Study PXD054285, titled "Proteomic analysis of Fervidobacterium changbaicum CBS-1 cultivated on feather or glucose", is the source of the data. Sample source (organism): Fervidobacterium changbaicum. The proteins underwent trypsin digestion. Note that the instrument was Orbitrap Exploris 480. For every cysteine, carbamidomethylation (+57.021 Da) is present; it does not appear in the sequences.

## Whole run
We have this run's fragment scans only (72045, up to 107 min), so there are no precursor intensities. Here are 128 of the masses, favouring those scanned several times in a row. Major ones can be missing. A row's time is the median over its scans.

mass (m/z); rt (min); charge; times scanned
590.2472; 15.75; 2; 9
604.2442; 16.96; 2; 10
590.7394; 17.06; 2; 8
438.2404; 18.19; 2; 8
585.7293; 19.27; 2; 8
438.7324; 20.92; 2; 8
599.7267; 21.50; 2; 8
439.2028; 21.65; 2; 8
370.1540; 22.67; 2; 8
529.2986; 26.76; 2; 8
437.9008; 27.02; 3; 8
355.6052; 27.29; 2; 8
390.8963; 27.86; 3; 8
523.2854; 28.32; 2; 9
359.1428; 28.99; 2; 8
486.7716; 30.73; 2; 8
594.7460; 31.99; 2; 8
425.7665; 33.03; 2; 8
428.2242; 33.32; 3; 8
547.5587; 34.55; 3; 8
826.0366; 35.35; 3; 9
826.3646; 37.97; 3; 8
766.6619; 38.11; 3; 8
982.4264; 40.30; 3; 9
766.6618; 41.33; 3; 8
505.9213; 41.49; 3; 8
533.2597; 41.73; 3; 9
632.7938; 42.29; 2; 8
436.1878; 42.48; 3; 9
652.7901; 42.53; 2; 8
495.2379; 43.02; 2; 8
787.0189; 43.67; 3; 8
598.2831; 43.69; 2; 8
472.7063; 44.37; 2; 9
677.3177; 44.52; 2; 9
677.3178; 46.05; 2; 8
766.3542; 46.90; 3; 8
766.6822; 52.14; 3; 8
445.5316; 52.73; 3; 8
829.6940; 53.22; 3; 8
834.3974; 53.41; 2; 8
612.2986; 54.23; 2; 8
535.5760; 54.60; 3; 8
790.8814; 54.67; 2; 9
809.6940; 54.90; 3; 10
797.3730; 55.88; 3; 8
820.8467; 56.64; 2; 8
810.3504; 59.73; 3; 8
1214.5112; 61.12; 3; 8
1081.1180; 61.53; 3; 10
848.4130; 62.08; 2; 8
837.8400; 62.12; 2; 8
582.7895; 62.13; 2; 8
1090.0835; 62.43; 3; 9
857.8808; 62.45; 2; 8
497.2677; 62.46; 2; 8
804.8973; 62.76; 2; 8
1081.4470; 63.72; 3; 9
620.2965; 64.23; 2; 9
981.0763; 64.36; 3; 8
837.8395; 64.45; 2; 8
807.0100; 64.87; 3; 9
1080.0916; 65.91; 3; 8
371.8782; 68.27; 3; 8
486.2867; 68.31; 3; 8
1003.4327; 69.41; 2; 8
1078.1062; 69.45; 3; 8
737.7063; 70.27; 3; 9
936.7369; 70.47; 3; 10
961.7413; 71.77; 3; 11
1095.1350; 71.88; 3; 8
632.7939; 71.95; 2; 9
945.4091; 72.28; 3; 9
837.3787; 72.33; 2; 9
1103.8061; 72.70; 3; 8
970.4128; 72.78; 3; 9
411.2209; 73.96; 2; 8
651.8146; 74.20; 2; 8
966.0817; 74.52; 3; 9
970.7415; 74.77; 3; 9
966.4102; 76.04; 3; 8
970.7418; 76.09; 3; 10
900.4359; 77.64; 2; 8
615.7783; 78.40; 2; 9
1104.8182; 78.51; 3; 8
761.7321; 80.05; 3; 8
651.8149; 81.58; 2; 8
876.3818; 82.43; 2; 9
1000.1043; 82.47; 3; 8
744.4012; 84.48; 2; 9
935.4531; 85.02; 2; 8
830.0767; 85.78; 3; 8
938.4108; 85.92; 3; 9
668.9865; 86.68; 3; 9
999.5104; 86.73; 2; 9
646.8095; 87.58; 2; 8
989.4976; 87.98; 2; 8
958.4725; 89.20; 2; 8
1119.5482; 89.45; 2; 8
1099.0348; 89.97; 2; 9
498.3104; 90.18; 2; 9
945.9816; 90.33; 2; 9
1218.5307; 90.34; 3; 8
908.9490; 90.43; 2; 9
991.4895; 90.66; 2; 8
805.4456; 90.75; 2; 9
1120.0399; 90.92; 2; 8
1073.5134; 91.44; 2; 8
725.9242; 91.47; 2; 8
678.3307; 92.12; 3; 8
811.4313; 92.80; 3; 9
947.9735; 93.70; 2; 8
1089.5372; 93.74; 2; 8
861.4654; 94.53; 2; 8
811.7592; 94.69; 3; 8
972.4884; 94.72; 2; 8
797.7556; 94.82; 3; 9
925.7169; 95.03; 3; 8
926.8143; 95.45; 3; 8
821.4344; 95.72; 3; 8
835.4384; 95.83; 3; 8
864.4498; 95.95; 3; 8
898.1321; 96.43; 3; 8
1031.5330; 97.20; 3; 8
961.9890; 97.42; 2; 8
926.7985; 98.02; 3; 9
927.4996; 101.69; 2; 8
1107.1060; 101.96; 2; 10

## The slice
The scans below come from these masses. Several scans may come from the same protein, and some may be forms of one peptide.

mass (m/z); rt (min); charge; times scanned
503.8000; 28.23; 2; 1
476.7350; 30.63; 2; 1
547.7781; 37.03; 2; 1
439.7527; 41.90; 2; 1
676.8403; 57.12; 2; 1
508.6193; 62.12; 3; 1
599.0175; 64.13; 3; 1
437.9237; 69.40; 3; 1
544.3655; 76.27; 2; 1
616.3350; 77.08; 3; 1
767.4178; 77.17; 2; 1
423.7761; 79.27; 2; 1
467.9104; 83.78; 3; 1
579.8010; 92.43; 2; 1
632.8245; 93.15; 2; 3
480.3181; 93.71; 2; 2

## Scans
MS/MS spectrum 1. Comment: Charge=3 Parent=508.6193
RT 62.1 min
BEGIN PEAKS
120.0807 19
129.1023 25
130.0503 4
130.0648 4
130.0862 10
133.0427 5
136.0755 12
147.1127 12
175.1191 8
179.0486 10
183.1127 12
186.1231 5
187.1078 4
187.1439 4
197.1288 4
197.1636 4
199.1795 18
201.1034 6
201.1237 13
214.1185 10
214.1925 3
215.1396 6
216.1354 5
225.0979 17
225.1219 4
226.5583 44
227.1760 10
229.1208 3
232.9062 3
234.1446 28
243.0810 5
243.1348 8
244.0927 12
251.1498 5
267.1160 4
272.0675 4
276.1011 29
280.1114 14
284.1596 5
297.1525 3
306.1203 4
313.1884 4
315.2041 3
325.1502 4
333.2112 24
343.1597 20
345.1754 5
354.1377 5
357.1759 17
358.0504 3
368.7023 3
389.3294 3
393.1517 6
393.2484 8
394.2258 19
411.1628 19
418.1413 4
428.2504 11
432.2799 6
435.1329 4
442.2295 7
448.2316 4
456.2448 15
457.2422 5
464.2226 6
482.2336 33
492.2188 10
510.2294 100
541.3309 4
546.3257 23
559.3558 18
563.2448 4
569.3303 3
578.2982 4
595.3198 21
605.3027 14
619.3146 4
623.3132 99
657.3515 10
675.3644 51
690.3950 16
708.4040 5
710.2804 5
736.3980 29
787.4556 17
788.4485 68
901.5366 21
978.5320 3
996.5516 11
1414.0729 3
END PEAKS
Hits:
1. HSEGVIIIENVVSK 99%
Protein: DNA-directed RNA polymerase subunit beta (rpoB, A0ABX5QTE0)
Matched peaks:
129.1023	y1-H2O
130.0862	y1-NH3
147.1127	y1
186.1231	int. NV-CO
187.1078	int. VS
199.1795	int. II-CO
214.1185	int. NV
215.1396	int. IE-CO
216.1354	y2-H2O
225.0979	b2
225.1219	int. IE-H2O
227.1760	int. II
234.1446	y2
243.1348	int. IE
244.0927	int. EN
313.1884	int. NVV
315.2041	y3-H2O
325.1502	int. ENV-H2O
333.2112	y3
343.1597	int. ENV
354.1377	b3
357.1759	int. IEN
368.7023	b7++
393.1517	b4-H2O
411.1628	b4
432.2799	y4
442.2295	int. ENVV
456.2448	int. IENV
482.2336	a5
492.2188	b5-H2O
510.2294	b5
546.3257	y5
595.3198	a6
605.3027	b6-H2O
623.3132	b6
657.3515	y6-H2O
675.3644	y6
708.4040	a7
736.3980	b7
788.4485	y7
901.5366	y8
978.5320	b9

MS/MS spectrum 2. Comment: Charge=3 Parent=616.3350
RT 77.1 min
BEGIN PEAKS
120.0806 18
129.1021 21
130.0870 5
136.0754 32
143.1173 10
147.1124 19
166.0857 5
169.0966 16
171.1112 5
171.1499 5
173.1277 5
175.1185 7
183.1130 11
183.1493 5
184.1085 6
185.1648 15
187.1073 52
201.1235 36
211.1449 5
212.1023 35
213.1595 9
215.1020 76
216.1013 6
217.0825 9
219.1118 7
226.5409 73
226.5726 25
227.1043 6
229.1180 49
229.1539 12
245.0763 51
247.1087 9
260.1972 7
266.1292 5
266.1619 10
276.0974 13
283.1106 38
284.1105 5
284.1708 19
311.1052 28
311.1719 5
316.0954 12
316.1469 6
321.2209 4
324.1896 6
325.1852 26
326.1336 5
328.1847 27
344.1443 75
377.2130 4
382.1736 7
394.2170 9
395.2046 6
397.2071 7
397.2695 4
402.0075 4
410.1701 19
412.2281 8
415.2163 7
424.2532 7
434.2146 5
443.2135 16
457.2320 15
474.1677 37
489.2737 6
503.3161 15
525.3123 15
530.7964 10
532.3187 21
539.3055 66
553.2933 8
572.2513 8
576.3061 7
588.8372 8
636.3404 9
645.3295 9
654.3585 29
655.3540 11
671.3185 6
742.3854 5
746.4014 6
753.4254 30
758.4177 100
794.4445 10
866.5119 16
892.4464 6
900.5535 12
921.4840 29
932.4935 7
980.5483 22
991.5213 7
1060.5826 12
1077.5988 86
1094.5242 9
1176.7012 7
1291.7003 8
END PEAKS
Hits:
1. VDEVIDVPNLVEIQHK 99%
Protein: DNA-directed RNA polymerase subunit beta (rpoB, A0ABX5QTE0)
Matched peaks:
129.1021	y1-H2O
130.0870	y1-NH3
147.1124	y1
187.1073	a2
215.1020	b2
266.1619	y2-H2O
284.1708	y2
311.1719	int. VPN
316.1469	a3
325.1852	int. PNL
326.1336	b3-H2O
328.1847	int. VID
344.1443	b3
377.2130	y6++
394.2170	y3-H2O
395.2046	y3-NH3
412.2281	y3
415.2163	a4
424.2532	int. VPNL
443.2135	b4
525.3123	y4
530.7964	y9-NH3++
539.3055	y9++
553.2933	int. PNLVE
588.8372	y10++
636.3404	y5-H2O
654.3585	y5
671.3185	b6
753.4254	y6
866.5119	y7
980.5483	y8
1060.5826	y9-NH3
1077.5988	y9
1291.7003	y11

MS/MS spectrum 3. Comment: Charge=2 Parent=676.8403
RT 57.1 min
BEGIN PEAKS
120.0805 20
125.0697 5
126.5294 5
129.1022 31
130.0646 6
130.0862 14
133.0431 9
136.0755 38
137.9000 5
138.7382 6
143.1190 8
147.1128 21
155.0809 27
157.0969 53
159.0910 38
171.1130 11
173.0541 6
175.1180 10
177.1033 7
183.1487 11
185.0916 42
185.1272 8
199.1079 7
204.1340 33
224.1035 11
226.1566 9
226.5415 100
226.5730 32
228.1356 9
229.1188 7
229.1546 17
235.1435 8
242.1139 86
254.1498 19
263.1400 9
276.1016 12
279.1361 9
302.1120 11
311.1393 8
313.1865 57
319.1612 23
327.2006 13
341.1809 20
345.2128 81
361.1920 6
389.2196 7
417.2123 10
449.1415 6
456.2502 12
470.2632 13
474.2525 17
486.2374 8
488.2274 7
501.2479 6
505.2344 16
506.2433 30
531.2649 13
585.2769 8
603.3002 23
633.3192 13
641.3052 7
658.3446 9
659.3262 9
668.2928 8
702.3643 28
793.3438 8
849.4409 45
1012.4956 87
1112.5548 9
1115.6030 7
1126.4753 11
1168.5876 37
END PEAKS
Hits:
1. SPGVYFVEEPTK 99%
Protein: DNA-directed RNA polymerase subunit beta (rpoB, A0ABX5QTE0)
Matched peaks:
120.0805	F immonium
129.1022	y1-H2O
130.0862	y1-NH3
136.0755	Y immonium
147.1128	y1
155.0809	int. PG
157.0969	a2
171.1130	int. PT-CO
185.0916	b2
199.1079	int. PT
224.1035	b3-H2O
229.1188	int. VE
235.1435	int. VY-CO
242.1139	b3
254.1498	int. PGV
263.1400	int. VY
311.1393	int. YF
313.1865	a4
327.2006	y3-H2O
341.1809	b4
345.2128	y3
417.2123	int. PGVY
456.2502	y4-H2O
474.2525	y4
486.2374	b5-H2O
603.3002	y5
633.3192	y11++
702.3643	y6
849.4409	y7
1012.4956	y8
1168.5876	y10

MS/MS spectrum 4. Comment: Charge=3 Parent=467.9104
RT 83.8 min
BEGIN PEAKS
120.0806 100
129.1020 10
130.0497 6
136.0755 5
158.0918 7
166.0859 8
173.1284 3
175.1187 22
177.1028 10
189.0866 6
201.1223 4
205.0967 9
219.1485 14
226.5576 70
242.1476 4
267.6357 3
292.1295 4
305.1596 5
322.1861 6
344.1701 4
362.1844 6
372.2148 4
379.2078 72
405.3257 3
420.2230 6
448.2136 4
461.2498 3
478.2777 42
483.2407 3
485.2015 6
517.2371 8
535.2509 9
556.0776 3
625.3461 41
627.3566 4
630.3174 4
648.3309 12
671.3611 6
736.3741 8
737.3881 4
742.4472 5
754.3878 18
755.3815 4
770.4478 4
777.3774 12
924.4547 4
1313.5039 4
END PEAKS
Hits:
1. DKGFSLEFVGFR 99%
Protein: DNA-directed RNA polymerase subunit beta (rpoB, A0ABX5QTE0)
Matched peaks:
120.0806	F immonium
158.0918	y1-NH3
173.1284	int. SL-CO
175.1187	y1
177.1028	int. GF-CO
201.1223	int. SL
205.0967	int. GF
292.1295	int. GFS
305.1596	y2-NH3
322.1861	y2
362.1844	y3-NH3
379.2078	y3
420.2230	a4
448.2136	b4
461.2498	y4-NH3
478.2777	y4
517.2371	b5-H2O
535.2509	b5
625.3461	y5
630.3174	b6-H2O
648.3309	b6
736.3741	y6-H2O
754.3878	y6
777.3774	b7
924.4547	b8

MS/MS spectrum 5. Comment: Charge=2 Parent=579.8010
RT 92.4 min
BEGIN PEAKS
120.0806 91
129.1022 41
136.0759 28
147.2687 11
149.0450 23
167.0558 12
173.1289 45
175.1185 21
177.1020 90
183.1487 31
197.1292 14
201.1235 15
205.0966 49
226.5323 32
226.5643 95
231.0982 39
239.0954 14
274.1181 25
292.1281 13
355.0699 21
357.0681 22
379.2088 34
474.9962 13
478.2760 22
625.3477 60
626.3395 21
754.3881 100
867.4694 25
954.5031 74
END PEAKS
Relative to scan 4, the neutral mass is about 243.12 Da lighter. The peaks in common include that scan's y1, y3, y4, y5 and y6. Moved by the same mass: scan 4's b4 to 205.0966 (b2 here), b5 to 292.1281 (b3 here).
Hits:
1. GFSLEFVGFR 99%
Protein: DNA-directed RNA polymerase subunit beta (rpoB, A0ABX5QTE0)
Matched peaks:
120.0806	F immonium
173.1289	int. SL-CO
175.1185	y1
177.1020	a2
201.1235	int. SL
205.0966	b2
274.1181	b3-H2O
292.1281	b3
379.2088	y3
478.2760	y4
625.3477	y5
754.3881	y6
867.4694	y7
954.5031	y8

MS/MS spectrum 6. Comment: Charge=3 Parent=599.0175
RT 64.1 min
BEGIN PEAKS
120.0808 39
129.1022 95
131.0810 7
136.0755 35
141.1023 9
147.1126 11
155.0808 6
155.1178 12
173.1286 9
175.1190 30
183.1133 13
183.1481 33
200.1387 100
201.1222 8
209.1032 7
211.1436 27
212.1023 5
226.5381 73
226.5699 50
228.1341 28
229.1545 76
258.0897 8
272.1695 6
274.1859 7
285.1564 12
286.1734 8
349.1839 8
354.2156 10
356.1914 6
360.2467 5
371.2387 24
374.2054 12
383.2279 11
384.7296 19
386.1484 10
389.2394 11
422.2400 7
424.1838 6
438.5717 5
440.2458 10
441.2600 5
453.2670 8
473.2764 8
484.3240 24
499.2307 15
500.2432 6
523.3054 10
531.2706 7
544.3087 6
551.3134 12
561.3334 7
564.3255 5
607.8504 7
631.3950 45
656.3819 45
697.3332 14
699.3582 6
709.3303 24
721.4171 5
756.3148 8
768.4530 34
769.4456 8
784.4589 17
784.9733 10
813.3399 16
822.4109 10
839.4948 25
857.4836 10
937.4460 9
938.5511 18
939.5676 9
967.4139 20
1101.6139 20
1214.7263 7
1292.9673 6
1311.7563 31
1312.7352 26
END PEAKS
Hits:
1. NIGAKPIYVAHFLPVR 99%
Protein: DNA-directed RNA polymerase subunit beta (rpoB, A0ABX5QTE0)
Matched peaks:
120.0808	F immonium
136.0755	Y immonium
175.1190	y1
183.1481	int. PI-CO
200.1387	a2
209.1032	int. AH
211.1436	int. PI
228.1341	b2
274.1859	y2
285.1564	b3
354.2156	y3-NH3
356.1914	b4
371.2387	y3
374.2054	int. PIY
384.7296	y6++
473.2764	int. PIYV
484.3240	y4
523.3054	y14+++
544.3087	int. PIYVA
551.3134	y9++
607.8504	y10++
631.3950	y5
656.3819	y11++
768.4530	y6
784.4589	y14++
839.4948	y7
857.4836	b8
938.5511	y8
1101.6139	y9
1214.7263	y10
1311.7563	y11

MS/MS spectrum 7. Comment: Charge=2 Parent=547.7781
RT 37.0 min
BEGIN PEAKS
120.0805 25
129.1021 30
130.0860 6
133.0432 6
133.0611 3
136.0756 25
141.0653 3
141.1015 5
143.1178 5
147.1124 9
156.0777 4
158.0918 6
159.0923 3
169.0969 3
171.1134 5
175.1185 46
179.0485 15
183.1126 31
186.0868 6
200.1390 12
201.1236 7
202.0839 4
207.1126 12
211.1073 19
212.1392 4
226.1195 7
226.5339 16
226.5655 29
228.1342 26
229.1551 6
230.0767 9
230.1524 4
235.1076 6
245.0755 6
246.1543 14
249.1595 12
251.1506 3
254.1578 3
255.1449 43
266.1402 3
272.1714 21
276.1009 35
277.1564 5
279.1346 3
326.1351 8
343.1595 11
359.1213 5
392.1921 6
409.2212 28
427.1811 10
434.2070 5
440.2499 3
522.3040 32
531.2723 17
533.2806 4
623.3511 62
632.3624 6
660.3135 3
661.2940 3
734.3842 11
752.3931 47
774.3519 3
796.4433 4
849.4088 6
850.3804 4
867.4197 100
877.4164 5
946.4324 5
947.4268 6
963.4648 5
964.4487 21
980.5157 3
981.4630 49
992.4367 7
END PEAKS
Hits:
1. LNDETLYAR 99%
Protein: DNA-directed RNA polymerase subunit beta (rpoB, A0ABX5QTE0)
Matched peaks:
136.0756	Y immonium
158.0918	y1-NH3
175.1185	y1
200.1390	a2
202.0839	int. ND-CO
207.1126	int. YA-CO
211.1073	b2-NH3
228.1342	b2
230.0767	int. ND
235.1076	int. YA
245.0755	int. DE
246.1543	y2
249.1595	int. LY-CO
277.1564	int. LY
326.1351	b3-NH3
343.1595	b3
359.1213	int. NDE
392.1921	y3-NH3
409.2212	y3
522.3040	y4
623.3511	y5
734.3842	y6-H2O
752.3931	y6
849.4088	b7
867.4197	y7
963.4648	y8-H2O
964.4487	y8-NH3
981.4630	y8

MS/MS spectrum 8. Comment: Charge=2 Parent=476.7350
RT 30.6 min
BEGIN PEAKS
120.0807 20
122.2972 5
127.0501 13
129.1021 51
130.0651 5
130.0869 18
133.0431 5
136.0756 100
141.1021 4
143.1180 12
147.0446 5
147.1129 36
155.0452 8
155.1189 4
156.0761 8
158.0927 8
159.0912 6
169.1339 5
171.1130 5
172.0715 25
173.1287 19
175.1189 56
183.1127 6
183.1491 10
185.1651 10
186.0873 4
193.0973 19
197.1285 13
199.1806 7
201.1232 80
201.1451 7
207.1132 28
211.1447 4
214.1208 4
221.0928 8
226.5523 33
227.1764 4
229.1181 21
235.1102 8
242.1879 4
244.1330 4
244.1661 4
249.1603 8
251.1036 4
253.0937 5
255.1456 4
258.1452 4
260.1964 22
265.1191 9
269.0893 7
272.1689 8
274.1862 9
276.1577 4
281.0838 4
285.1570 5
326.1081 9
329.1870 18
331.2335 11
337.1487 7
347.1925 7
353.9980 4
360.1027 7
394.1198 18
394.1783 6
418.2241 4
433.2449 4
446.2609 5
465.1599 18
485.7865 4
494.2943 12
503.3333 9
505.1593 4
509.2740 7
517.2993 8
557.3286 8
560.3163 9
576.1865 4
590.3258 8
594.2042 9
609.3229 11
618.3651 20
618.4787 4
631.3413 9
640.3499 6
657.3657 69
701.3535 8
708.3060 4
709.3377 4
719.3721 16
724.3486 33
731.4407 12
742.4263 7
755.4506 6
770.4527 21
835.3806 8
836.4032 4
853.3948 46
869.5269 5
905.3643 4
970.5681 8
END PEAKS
Hits:
1. VEDDYALK 99%
Protein: DNA-directed RNA polymerase subunit beta (rpoB, A0ABX5QTE0)
Matched peaks:
129.1021	y1-H2O
130.0869	y1-NH3
136.0756	Y immonium
147.1129	y1
201.1232	a2
229.1181	b2
242.1879	y2-H2O
260.1964	y2
331.2335	y3
360.1027	int. EDD
465.1599	int. DDYA
494.2943	y4
609.3229	y5
724.3486	y6
835.3806	y7-H2O
853.3948	y7

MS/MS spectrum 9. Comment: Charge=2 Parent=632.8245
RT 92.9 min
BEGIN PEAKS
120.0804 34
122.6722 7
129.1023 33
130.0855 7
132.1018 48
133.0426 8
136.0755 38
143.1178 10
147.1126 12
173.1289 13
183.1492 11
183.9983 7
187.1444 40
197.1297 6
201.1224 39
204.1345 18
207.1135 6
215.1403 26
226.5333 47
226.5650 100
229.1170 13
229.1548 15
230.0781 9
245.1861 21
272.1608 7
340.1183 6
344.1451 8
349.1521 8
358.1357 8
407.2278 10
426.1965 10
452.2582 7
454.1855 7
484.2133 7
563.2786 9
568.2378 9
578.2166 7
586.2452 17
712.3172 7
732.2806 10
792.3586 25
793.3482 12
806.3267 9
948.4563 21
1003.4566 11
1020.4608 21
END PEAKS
Hits:
1. TLGYQNDIDIL 80%
2. TLGYQNDLDIL 15%
I/L variants: identical fragment masses.
Protein: DNA-directed RNA polymerase subunit beta (rpoB, A0ABX5QTE0)
Matched peaks (best match):
132.1018	y1
136.0755	Y immonium
187.1444	a2
197.1297	b2-H2O
215.1403	b2
245.1861	y2
272.1608	b3
344.1451	int. DID
349.1521	int. GYQ
358.1357	int. QND
563.2786	b5
792.3586	b7
1020.4608	b9

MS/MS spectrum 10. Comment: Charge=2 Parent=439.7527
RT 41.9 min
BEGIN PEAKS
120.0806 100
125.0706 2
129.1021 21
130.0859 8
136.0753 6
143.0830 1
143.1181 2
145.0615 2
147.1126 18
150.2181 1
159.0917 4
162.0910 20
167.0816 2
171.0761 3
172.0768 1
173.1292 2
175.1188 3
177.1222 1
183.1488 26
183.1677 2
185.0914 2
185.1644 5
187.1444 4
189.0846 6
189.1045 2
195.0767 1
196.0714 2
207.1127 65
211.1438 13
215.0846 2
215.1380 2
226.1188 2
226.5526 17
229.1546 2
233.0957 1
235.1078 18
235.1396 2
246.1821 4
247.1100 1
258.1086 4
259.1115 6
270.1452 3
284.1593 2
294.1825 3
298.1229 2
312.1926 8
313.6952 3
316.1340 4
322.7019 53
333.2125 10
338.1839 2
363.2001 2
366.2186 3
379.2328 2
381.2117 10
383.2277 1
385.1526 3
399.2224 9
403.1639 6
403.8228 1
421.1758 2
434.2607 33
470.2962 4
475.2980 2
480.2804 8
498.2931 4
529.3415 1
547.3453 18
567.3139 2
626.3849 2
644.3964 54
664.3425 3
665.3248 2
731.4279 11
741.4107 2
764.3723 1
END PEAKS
Hits:
1. FSPITSVK 99%
Protein: DNA-directed RNA polymerase subunit beta (rpoB, A0ABX5QTE0)
Matched peaks:
120.0806	F immonium
129.1021	y1-H2O
130.0859	y1-NH3
147.1126	y1
167.0816	int. SP-H2O
183.1488	int. PI-CO
185.0914	int. SP
187.1444	int. IT-CO
207.1127	a2
211.1438	int. PI
215.1380	int. IT
229.1546	y2-NH3
235.1078	b2
246.1821	y2
294.1825	int. PIT-H2O
312.1926	int. PIT
313.6952	y6-H2O++
322.7019	y6++
333.2125	y3
366.2186	y7++
399.2224	int. SPIT
434.2607	y4
498.2931	int. PITSV
547.3453	y5
626.3849	y6-H2O
644.3964	y6
731.4279	y7

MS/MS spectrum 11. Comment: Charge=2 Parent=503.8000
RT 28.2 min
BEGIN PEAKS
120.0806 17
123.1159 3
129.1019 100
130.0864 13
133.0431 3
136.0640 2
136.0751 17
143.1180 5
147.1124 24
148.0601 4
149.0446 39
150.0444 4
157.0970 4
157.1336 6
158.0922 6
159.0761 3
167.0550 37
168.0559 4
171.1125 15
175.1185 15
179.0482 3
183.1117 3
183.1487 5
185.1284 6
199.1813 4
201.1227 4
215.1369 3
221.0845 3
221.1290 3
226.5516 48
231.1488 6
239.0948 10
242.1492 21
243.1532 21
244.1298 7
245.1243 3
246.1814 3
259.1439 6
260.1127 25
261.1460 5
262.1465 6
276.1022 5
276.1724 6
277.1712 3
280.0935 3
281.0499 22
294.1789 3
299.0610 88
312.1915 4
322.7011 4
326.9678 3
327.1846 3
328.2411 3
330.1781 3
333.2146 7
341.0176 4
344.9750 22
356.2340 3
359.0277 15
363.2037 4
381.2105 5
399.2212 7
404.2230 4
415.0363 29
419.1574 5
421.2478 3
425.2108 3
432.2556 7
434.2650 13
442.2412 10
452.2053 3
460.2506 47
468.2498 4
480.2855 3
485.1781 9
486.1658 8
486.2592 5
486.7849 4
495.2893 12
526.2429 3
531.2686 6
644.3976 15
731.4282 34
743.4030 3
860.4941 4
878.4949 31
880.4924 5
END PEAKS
Compared with scan 10, the neutral mass is about 128.09 Da heavier. The peaks in common include that scan's y1, y2, y3, y4, y6, y6++ and y7. Moved by the same mass: scan 10's b2 to 363.2037 (b3 here).
Hits:
1. KFSPITSVK 99%
Protein: DNA-directed RNA polymerase subunit beta (rpoB, A0ABX5QTE0)
Matched peaks:
120.0806	F immonium
129.1019	y1-H2O
130.0864	y1-NH3
147.1124	y1
246.1814	y2
259.1439	b2-NH3
276.1724	b2
294.1789	int. PIT-H2O
312.1915	int. PIT
322.7011	y6++
333.2146	y3
363.2037	b3
381.2105	b7++
399.2212	int. SPIT
434.2650	y4
442.2412	b4-H2O
460.2506	b4
495.2893	precursor-NH3++
644.3976	y6
731.4282	y7
743.4030	b7-H2O
860.4941	b8
878.4949	y8

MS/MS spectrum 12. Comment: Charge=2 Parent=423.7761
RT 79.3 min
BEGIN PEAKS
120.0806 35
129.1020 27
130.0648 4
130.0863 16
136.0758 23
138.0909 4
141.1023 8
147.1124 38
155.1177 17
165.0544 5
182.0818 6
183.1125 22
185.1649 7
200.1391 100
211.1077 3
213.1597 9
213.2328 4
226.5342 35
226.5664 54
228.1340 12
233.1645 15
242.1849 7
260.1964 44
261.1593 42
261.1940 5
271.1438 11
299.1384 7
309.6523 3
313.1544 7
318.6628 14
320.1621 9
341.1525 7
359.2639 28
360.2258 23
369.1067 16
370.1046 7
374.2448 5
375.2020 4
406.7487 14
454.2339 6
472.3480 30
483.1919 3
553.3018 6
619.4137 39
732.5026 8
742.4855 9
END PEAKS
Hits:
1. NLFLVLK 99%
Protein: DNA-directed RNA polymerase subunit beta (rpoB, A0ABX5QTE0)
Matched peaks:
120.0806	F immonium
129.1020	y1-H2O
130.0863	y1-NH3
147.1124	y1
185.1649	int. LV-CO
200.1391	a2
211.1077	b2-NH3
213.1597	int. LV
228.1340	b2
233.1645	int. LF-CO
242.1849	y2-H2O
260.1964	y2
261.1593	int. LF
359.2639	y3
360.2258	int. FLV
374.2448	int. LFL
375.2020	b3
472.3480	y4
619.4137	y5
732.5026	y6

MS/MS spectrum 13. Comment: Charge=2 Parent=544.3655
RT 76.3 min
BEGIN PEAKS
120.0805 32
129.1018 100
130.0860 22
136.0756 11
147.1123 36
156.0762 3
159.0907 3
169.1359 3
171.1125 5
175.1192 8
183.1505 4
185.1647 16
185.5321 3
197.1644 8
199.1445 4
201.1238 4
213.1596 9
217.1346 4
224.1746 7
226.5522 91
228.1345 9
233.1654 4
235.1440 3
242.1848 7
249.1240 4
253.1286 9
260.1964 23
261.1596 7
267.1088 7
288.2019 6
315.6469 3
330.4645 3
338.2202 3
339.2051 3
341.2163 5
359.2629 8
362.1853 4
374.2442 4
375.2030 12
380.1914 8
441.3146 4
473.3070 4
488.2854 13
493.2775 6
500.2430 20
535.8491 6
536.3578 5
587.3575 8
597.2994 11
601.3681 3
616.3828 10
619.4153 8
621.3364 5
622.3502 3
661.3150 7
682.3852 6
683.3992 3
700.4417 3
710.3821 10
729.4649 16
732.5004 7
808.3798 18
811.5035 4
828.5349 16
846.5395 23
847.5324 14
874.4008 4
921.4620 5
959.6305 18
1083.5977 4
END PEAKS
Compared with scan 12, the neutral mass is about 241.18 Da heavier. Recurring here: that scan's y1, y2, y3, y5 and y6. Moved by the same mass: scan 12's b3 to 616.3828 (b5 here).
Hits:
1. KLNLFLVLK 99%
Protein: DNA-directed RNA polymerase subunit beta (rpoB, A0ABX5QTE0)
Matched peaks:
120.0805	F immonium
129.1018	y1-H2O
130.0860	y1-NH3
147.1123	y1
224.1746	b2-H2O
242.1848	b2
260.1964	y2
338.2202	b3-H2O
339.2051	b3-NH3
341.2163	int. LNL
359.2629	y3
374.2442	int. LFL
375.2030	int. NLF
488.2854	int. LNLF
535.8491	precursor-NH3++
616.3828	b5
619.4153	y5
729.4649	b6
732.5004	y6
811.5035	b7-NH3
828.5349	b7
846.5395	y7
959.6305	y8

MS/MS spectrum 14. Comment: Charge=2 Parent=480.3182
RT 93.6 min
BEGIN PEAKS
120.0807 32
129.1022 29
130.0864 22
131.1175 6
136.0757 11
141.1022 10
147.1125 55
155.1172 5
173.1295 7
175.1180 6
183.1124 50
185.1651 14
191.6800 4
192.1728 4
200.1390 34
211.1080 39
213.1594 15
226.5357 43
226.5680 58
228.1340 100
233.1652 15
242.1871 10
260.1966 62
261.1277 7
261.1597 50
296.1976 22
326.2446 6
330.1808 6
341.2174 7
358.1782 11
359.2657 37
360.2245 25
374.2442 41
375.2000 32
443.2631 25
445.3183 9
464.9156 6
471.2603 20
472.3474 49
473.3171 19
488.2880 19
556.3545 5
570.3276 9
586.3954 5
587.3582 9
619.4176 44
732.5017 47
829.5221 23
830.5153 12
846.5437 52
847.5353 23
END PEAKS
Compared with scan 12, this peptide measures about 113.08 Da heavier. The peaks in common include scan 12's y1, y2, y3, y4, y5 and y6. Shifted by that mass: that scan's b2 to 341.2174 (b3 here), b3 to 488.2880 (b4 here).
Hits:
1. LNLFLVLK 99%
Protein: DNA-directed RNA polymerase subunit beta (rpoB, A0ABX5QTE0)
Matched peaks:
120.0807	F immonium
129.1022	y1-H2O
130.0864	y1-NH3
147.1125	y1
185.1651	int. LV-CO
200.1390	a2
211.1080	b2-NH3
213.1594	int. LV
228.1340	b2
233.1652	int. LF-CO
242.1871	y2-H2O
260.1966	y2
261.1597	int. LF
326.2446	int. LVL
341.2174	b3
359.2657	y3
374.2442	int. LFL
375.2000	int. NLF
471.2603	b4-NH3
472.3474	y4
488.2880	b4
619.4176	y5
732.5017	y6
829.5221	y7-NH3
846.5437	y7

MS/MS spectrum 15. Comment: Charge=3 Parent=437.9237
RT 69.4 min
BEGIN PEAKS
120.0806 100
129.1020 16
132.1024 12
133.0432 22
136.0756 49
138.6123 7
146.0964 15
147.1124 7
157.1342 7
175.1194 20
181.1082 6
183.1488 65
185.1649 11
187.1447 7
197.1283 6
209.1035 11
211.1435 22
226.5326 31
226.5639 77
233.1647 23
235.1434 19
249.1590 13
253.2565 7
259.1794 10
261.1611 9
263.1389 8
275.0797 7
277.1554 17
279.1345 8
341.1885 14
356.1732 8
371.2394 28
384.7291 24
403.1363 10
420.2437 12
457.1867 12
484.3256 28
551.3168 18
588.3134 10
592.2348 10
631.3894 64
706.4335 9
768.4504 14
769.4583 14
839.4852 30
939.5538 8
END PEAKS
Compared with scan 6, the neutral mass is about 483.28 Da lighter. The peaks in common include that scan's y1, y3, y4, y5, y6, y6++, y7 and y9++.
Hits:
1. PIYVAHFLPVR 99%
Protein: DNA-directed RNA polymerase subunit beta (rpoB, A0ABX5QTE0)
Matched peaks:
120.0806	F immonium
136.0756	Y immonium
175.1194	y1
181.1082	int. AH-CO
183.1488	a2
197.1283	int. PV
209.1035	int. AH
211.1435	b2
233.1647	int. FL-CO
235.1434	int. YV-CO
249.1590	int. IY-CO
261.1611	int. FL
263.1389	int. YV
277.1554	int. IY
341.1885	b6++
356.1732	int. AHF
371.2394	y3
384.7291	y6++
420.2437	y7++
484.3256	y4
551.3168	y9++
631.3894	y5
768.4504	y6
839.4852	y7

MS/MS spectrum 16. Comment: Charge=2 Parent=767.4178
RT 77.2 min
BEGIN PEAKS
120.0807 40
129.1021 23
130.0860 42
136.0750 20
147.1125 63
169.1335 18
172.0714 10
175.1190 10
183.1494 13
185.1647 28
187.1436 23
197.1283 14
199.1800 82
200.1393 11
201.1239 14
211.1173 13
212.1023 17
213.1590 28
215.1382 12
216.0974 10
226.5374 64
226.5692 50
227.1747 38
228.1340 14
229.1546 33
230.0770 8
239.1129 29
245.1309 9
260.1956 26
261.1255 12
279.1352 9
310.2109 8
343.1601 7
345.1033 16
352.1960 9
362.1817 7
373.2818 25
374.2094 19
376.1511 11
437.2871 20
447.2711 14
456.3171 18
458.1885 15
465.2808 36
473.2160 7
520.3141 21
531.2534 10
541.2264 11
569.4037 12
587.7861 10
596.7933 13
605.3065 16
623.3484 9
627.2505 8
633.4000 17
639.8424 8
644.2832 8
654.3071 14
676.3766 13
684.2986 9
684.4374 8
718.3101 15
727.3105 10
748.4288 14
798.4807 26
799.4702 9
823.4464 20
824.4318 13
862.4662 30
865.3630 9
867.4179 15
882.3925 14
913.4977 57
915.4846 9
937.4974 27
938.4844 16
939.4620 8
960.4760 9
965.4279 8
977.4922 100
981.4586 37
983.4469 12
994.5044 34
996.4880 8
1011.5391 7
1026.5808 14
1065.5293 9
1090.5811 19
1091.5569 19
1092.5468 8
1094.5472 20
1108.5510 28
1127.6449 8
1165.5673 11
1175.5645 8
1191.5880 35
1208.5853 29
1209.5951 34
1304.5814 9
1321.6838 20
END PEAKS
Compared with scan 7, this peptide measures about 439.28 Da heavier. Recurring here: that scan's y1, y5, y7 and y8.
Hits:
1. VLLNLNDETLYAR 90%
Protein: DNA-directed RNA polymerase subunit beta (rpoB, A0ABX5QTE0)
Matched peaks:
136.0750	Y immonium
175.1190	y1
185.1647	a2
213.1590	b2
623.3484	y5
867.4179	y7
981.4586	y8
1094.5472	y9
1208.5853	y10
1209.5951	y10 iso1

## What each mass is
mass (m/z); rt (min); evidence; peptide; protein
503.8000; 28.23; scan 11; KFSPITSVK; rpoB
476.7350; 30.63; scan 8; VEDDYALK; rpoB
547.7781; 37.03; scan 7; LNDETLYAR; rpoB
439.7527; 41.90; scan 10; FSPITSVK; rpoB
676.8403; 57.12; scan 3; SPGVYFVEEPTK; rpoB
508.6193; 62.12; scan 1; HSEGVIIIENVVSK; rpoB
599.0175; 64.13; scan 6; NIGAKPIYVAHFLPVR; rpoB
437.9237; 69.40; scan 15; PIYVAHFLPVR; rpoB
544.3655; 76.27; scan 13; KLNLFLVLK; rpoB
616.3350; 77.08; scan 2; VDEVIDVPNLVEIQHK; rpoB
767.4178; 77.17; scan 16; VLLNLNDETLYAR; rpoB
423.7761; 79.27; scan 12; NLFLVLK; rpoB
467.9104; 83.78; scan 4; DKGFSLEFVGFR; rpoB
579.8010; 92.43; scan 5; GFSLEFVGFR; rpoB
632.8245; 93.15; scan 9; TLGYQNDIDIL (I or L uncertain); rpoB
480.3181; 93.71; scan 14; LNLFLVLK; rpoB

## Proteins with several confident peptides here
- Scans 1, 2, 3, 4, 5, 6, 7, 8, 9, 10, 11, 12, 13, 14, 15 and 16: 16 peptides of DNA-directed RNA polymerase subunit beta (rpoB, A0ABX5QTE0). These scans cover residues 17-32, 48-56, 62-73, 144-171, 177-189, 195-214 and 223-244 of its 1182 residues.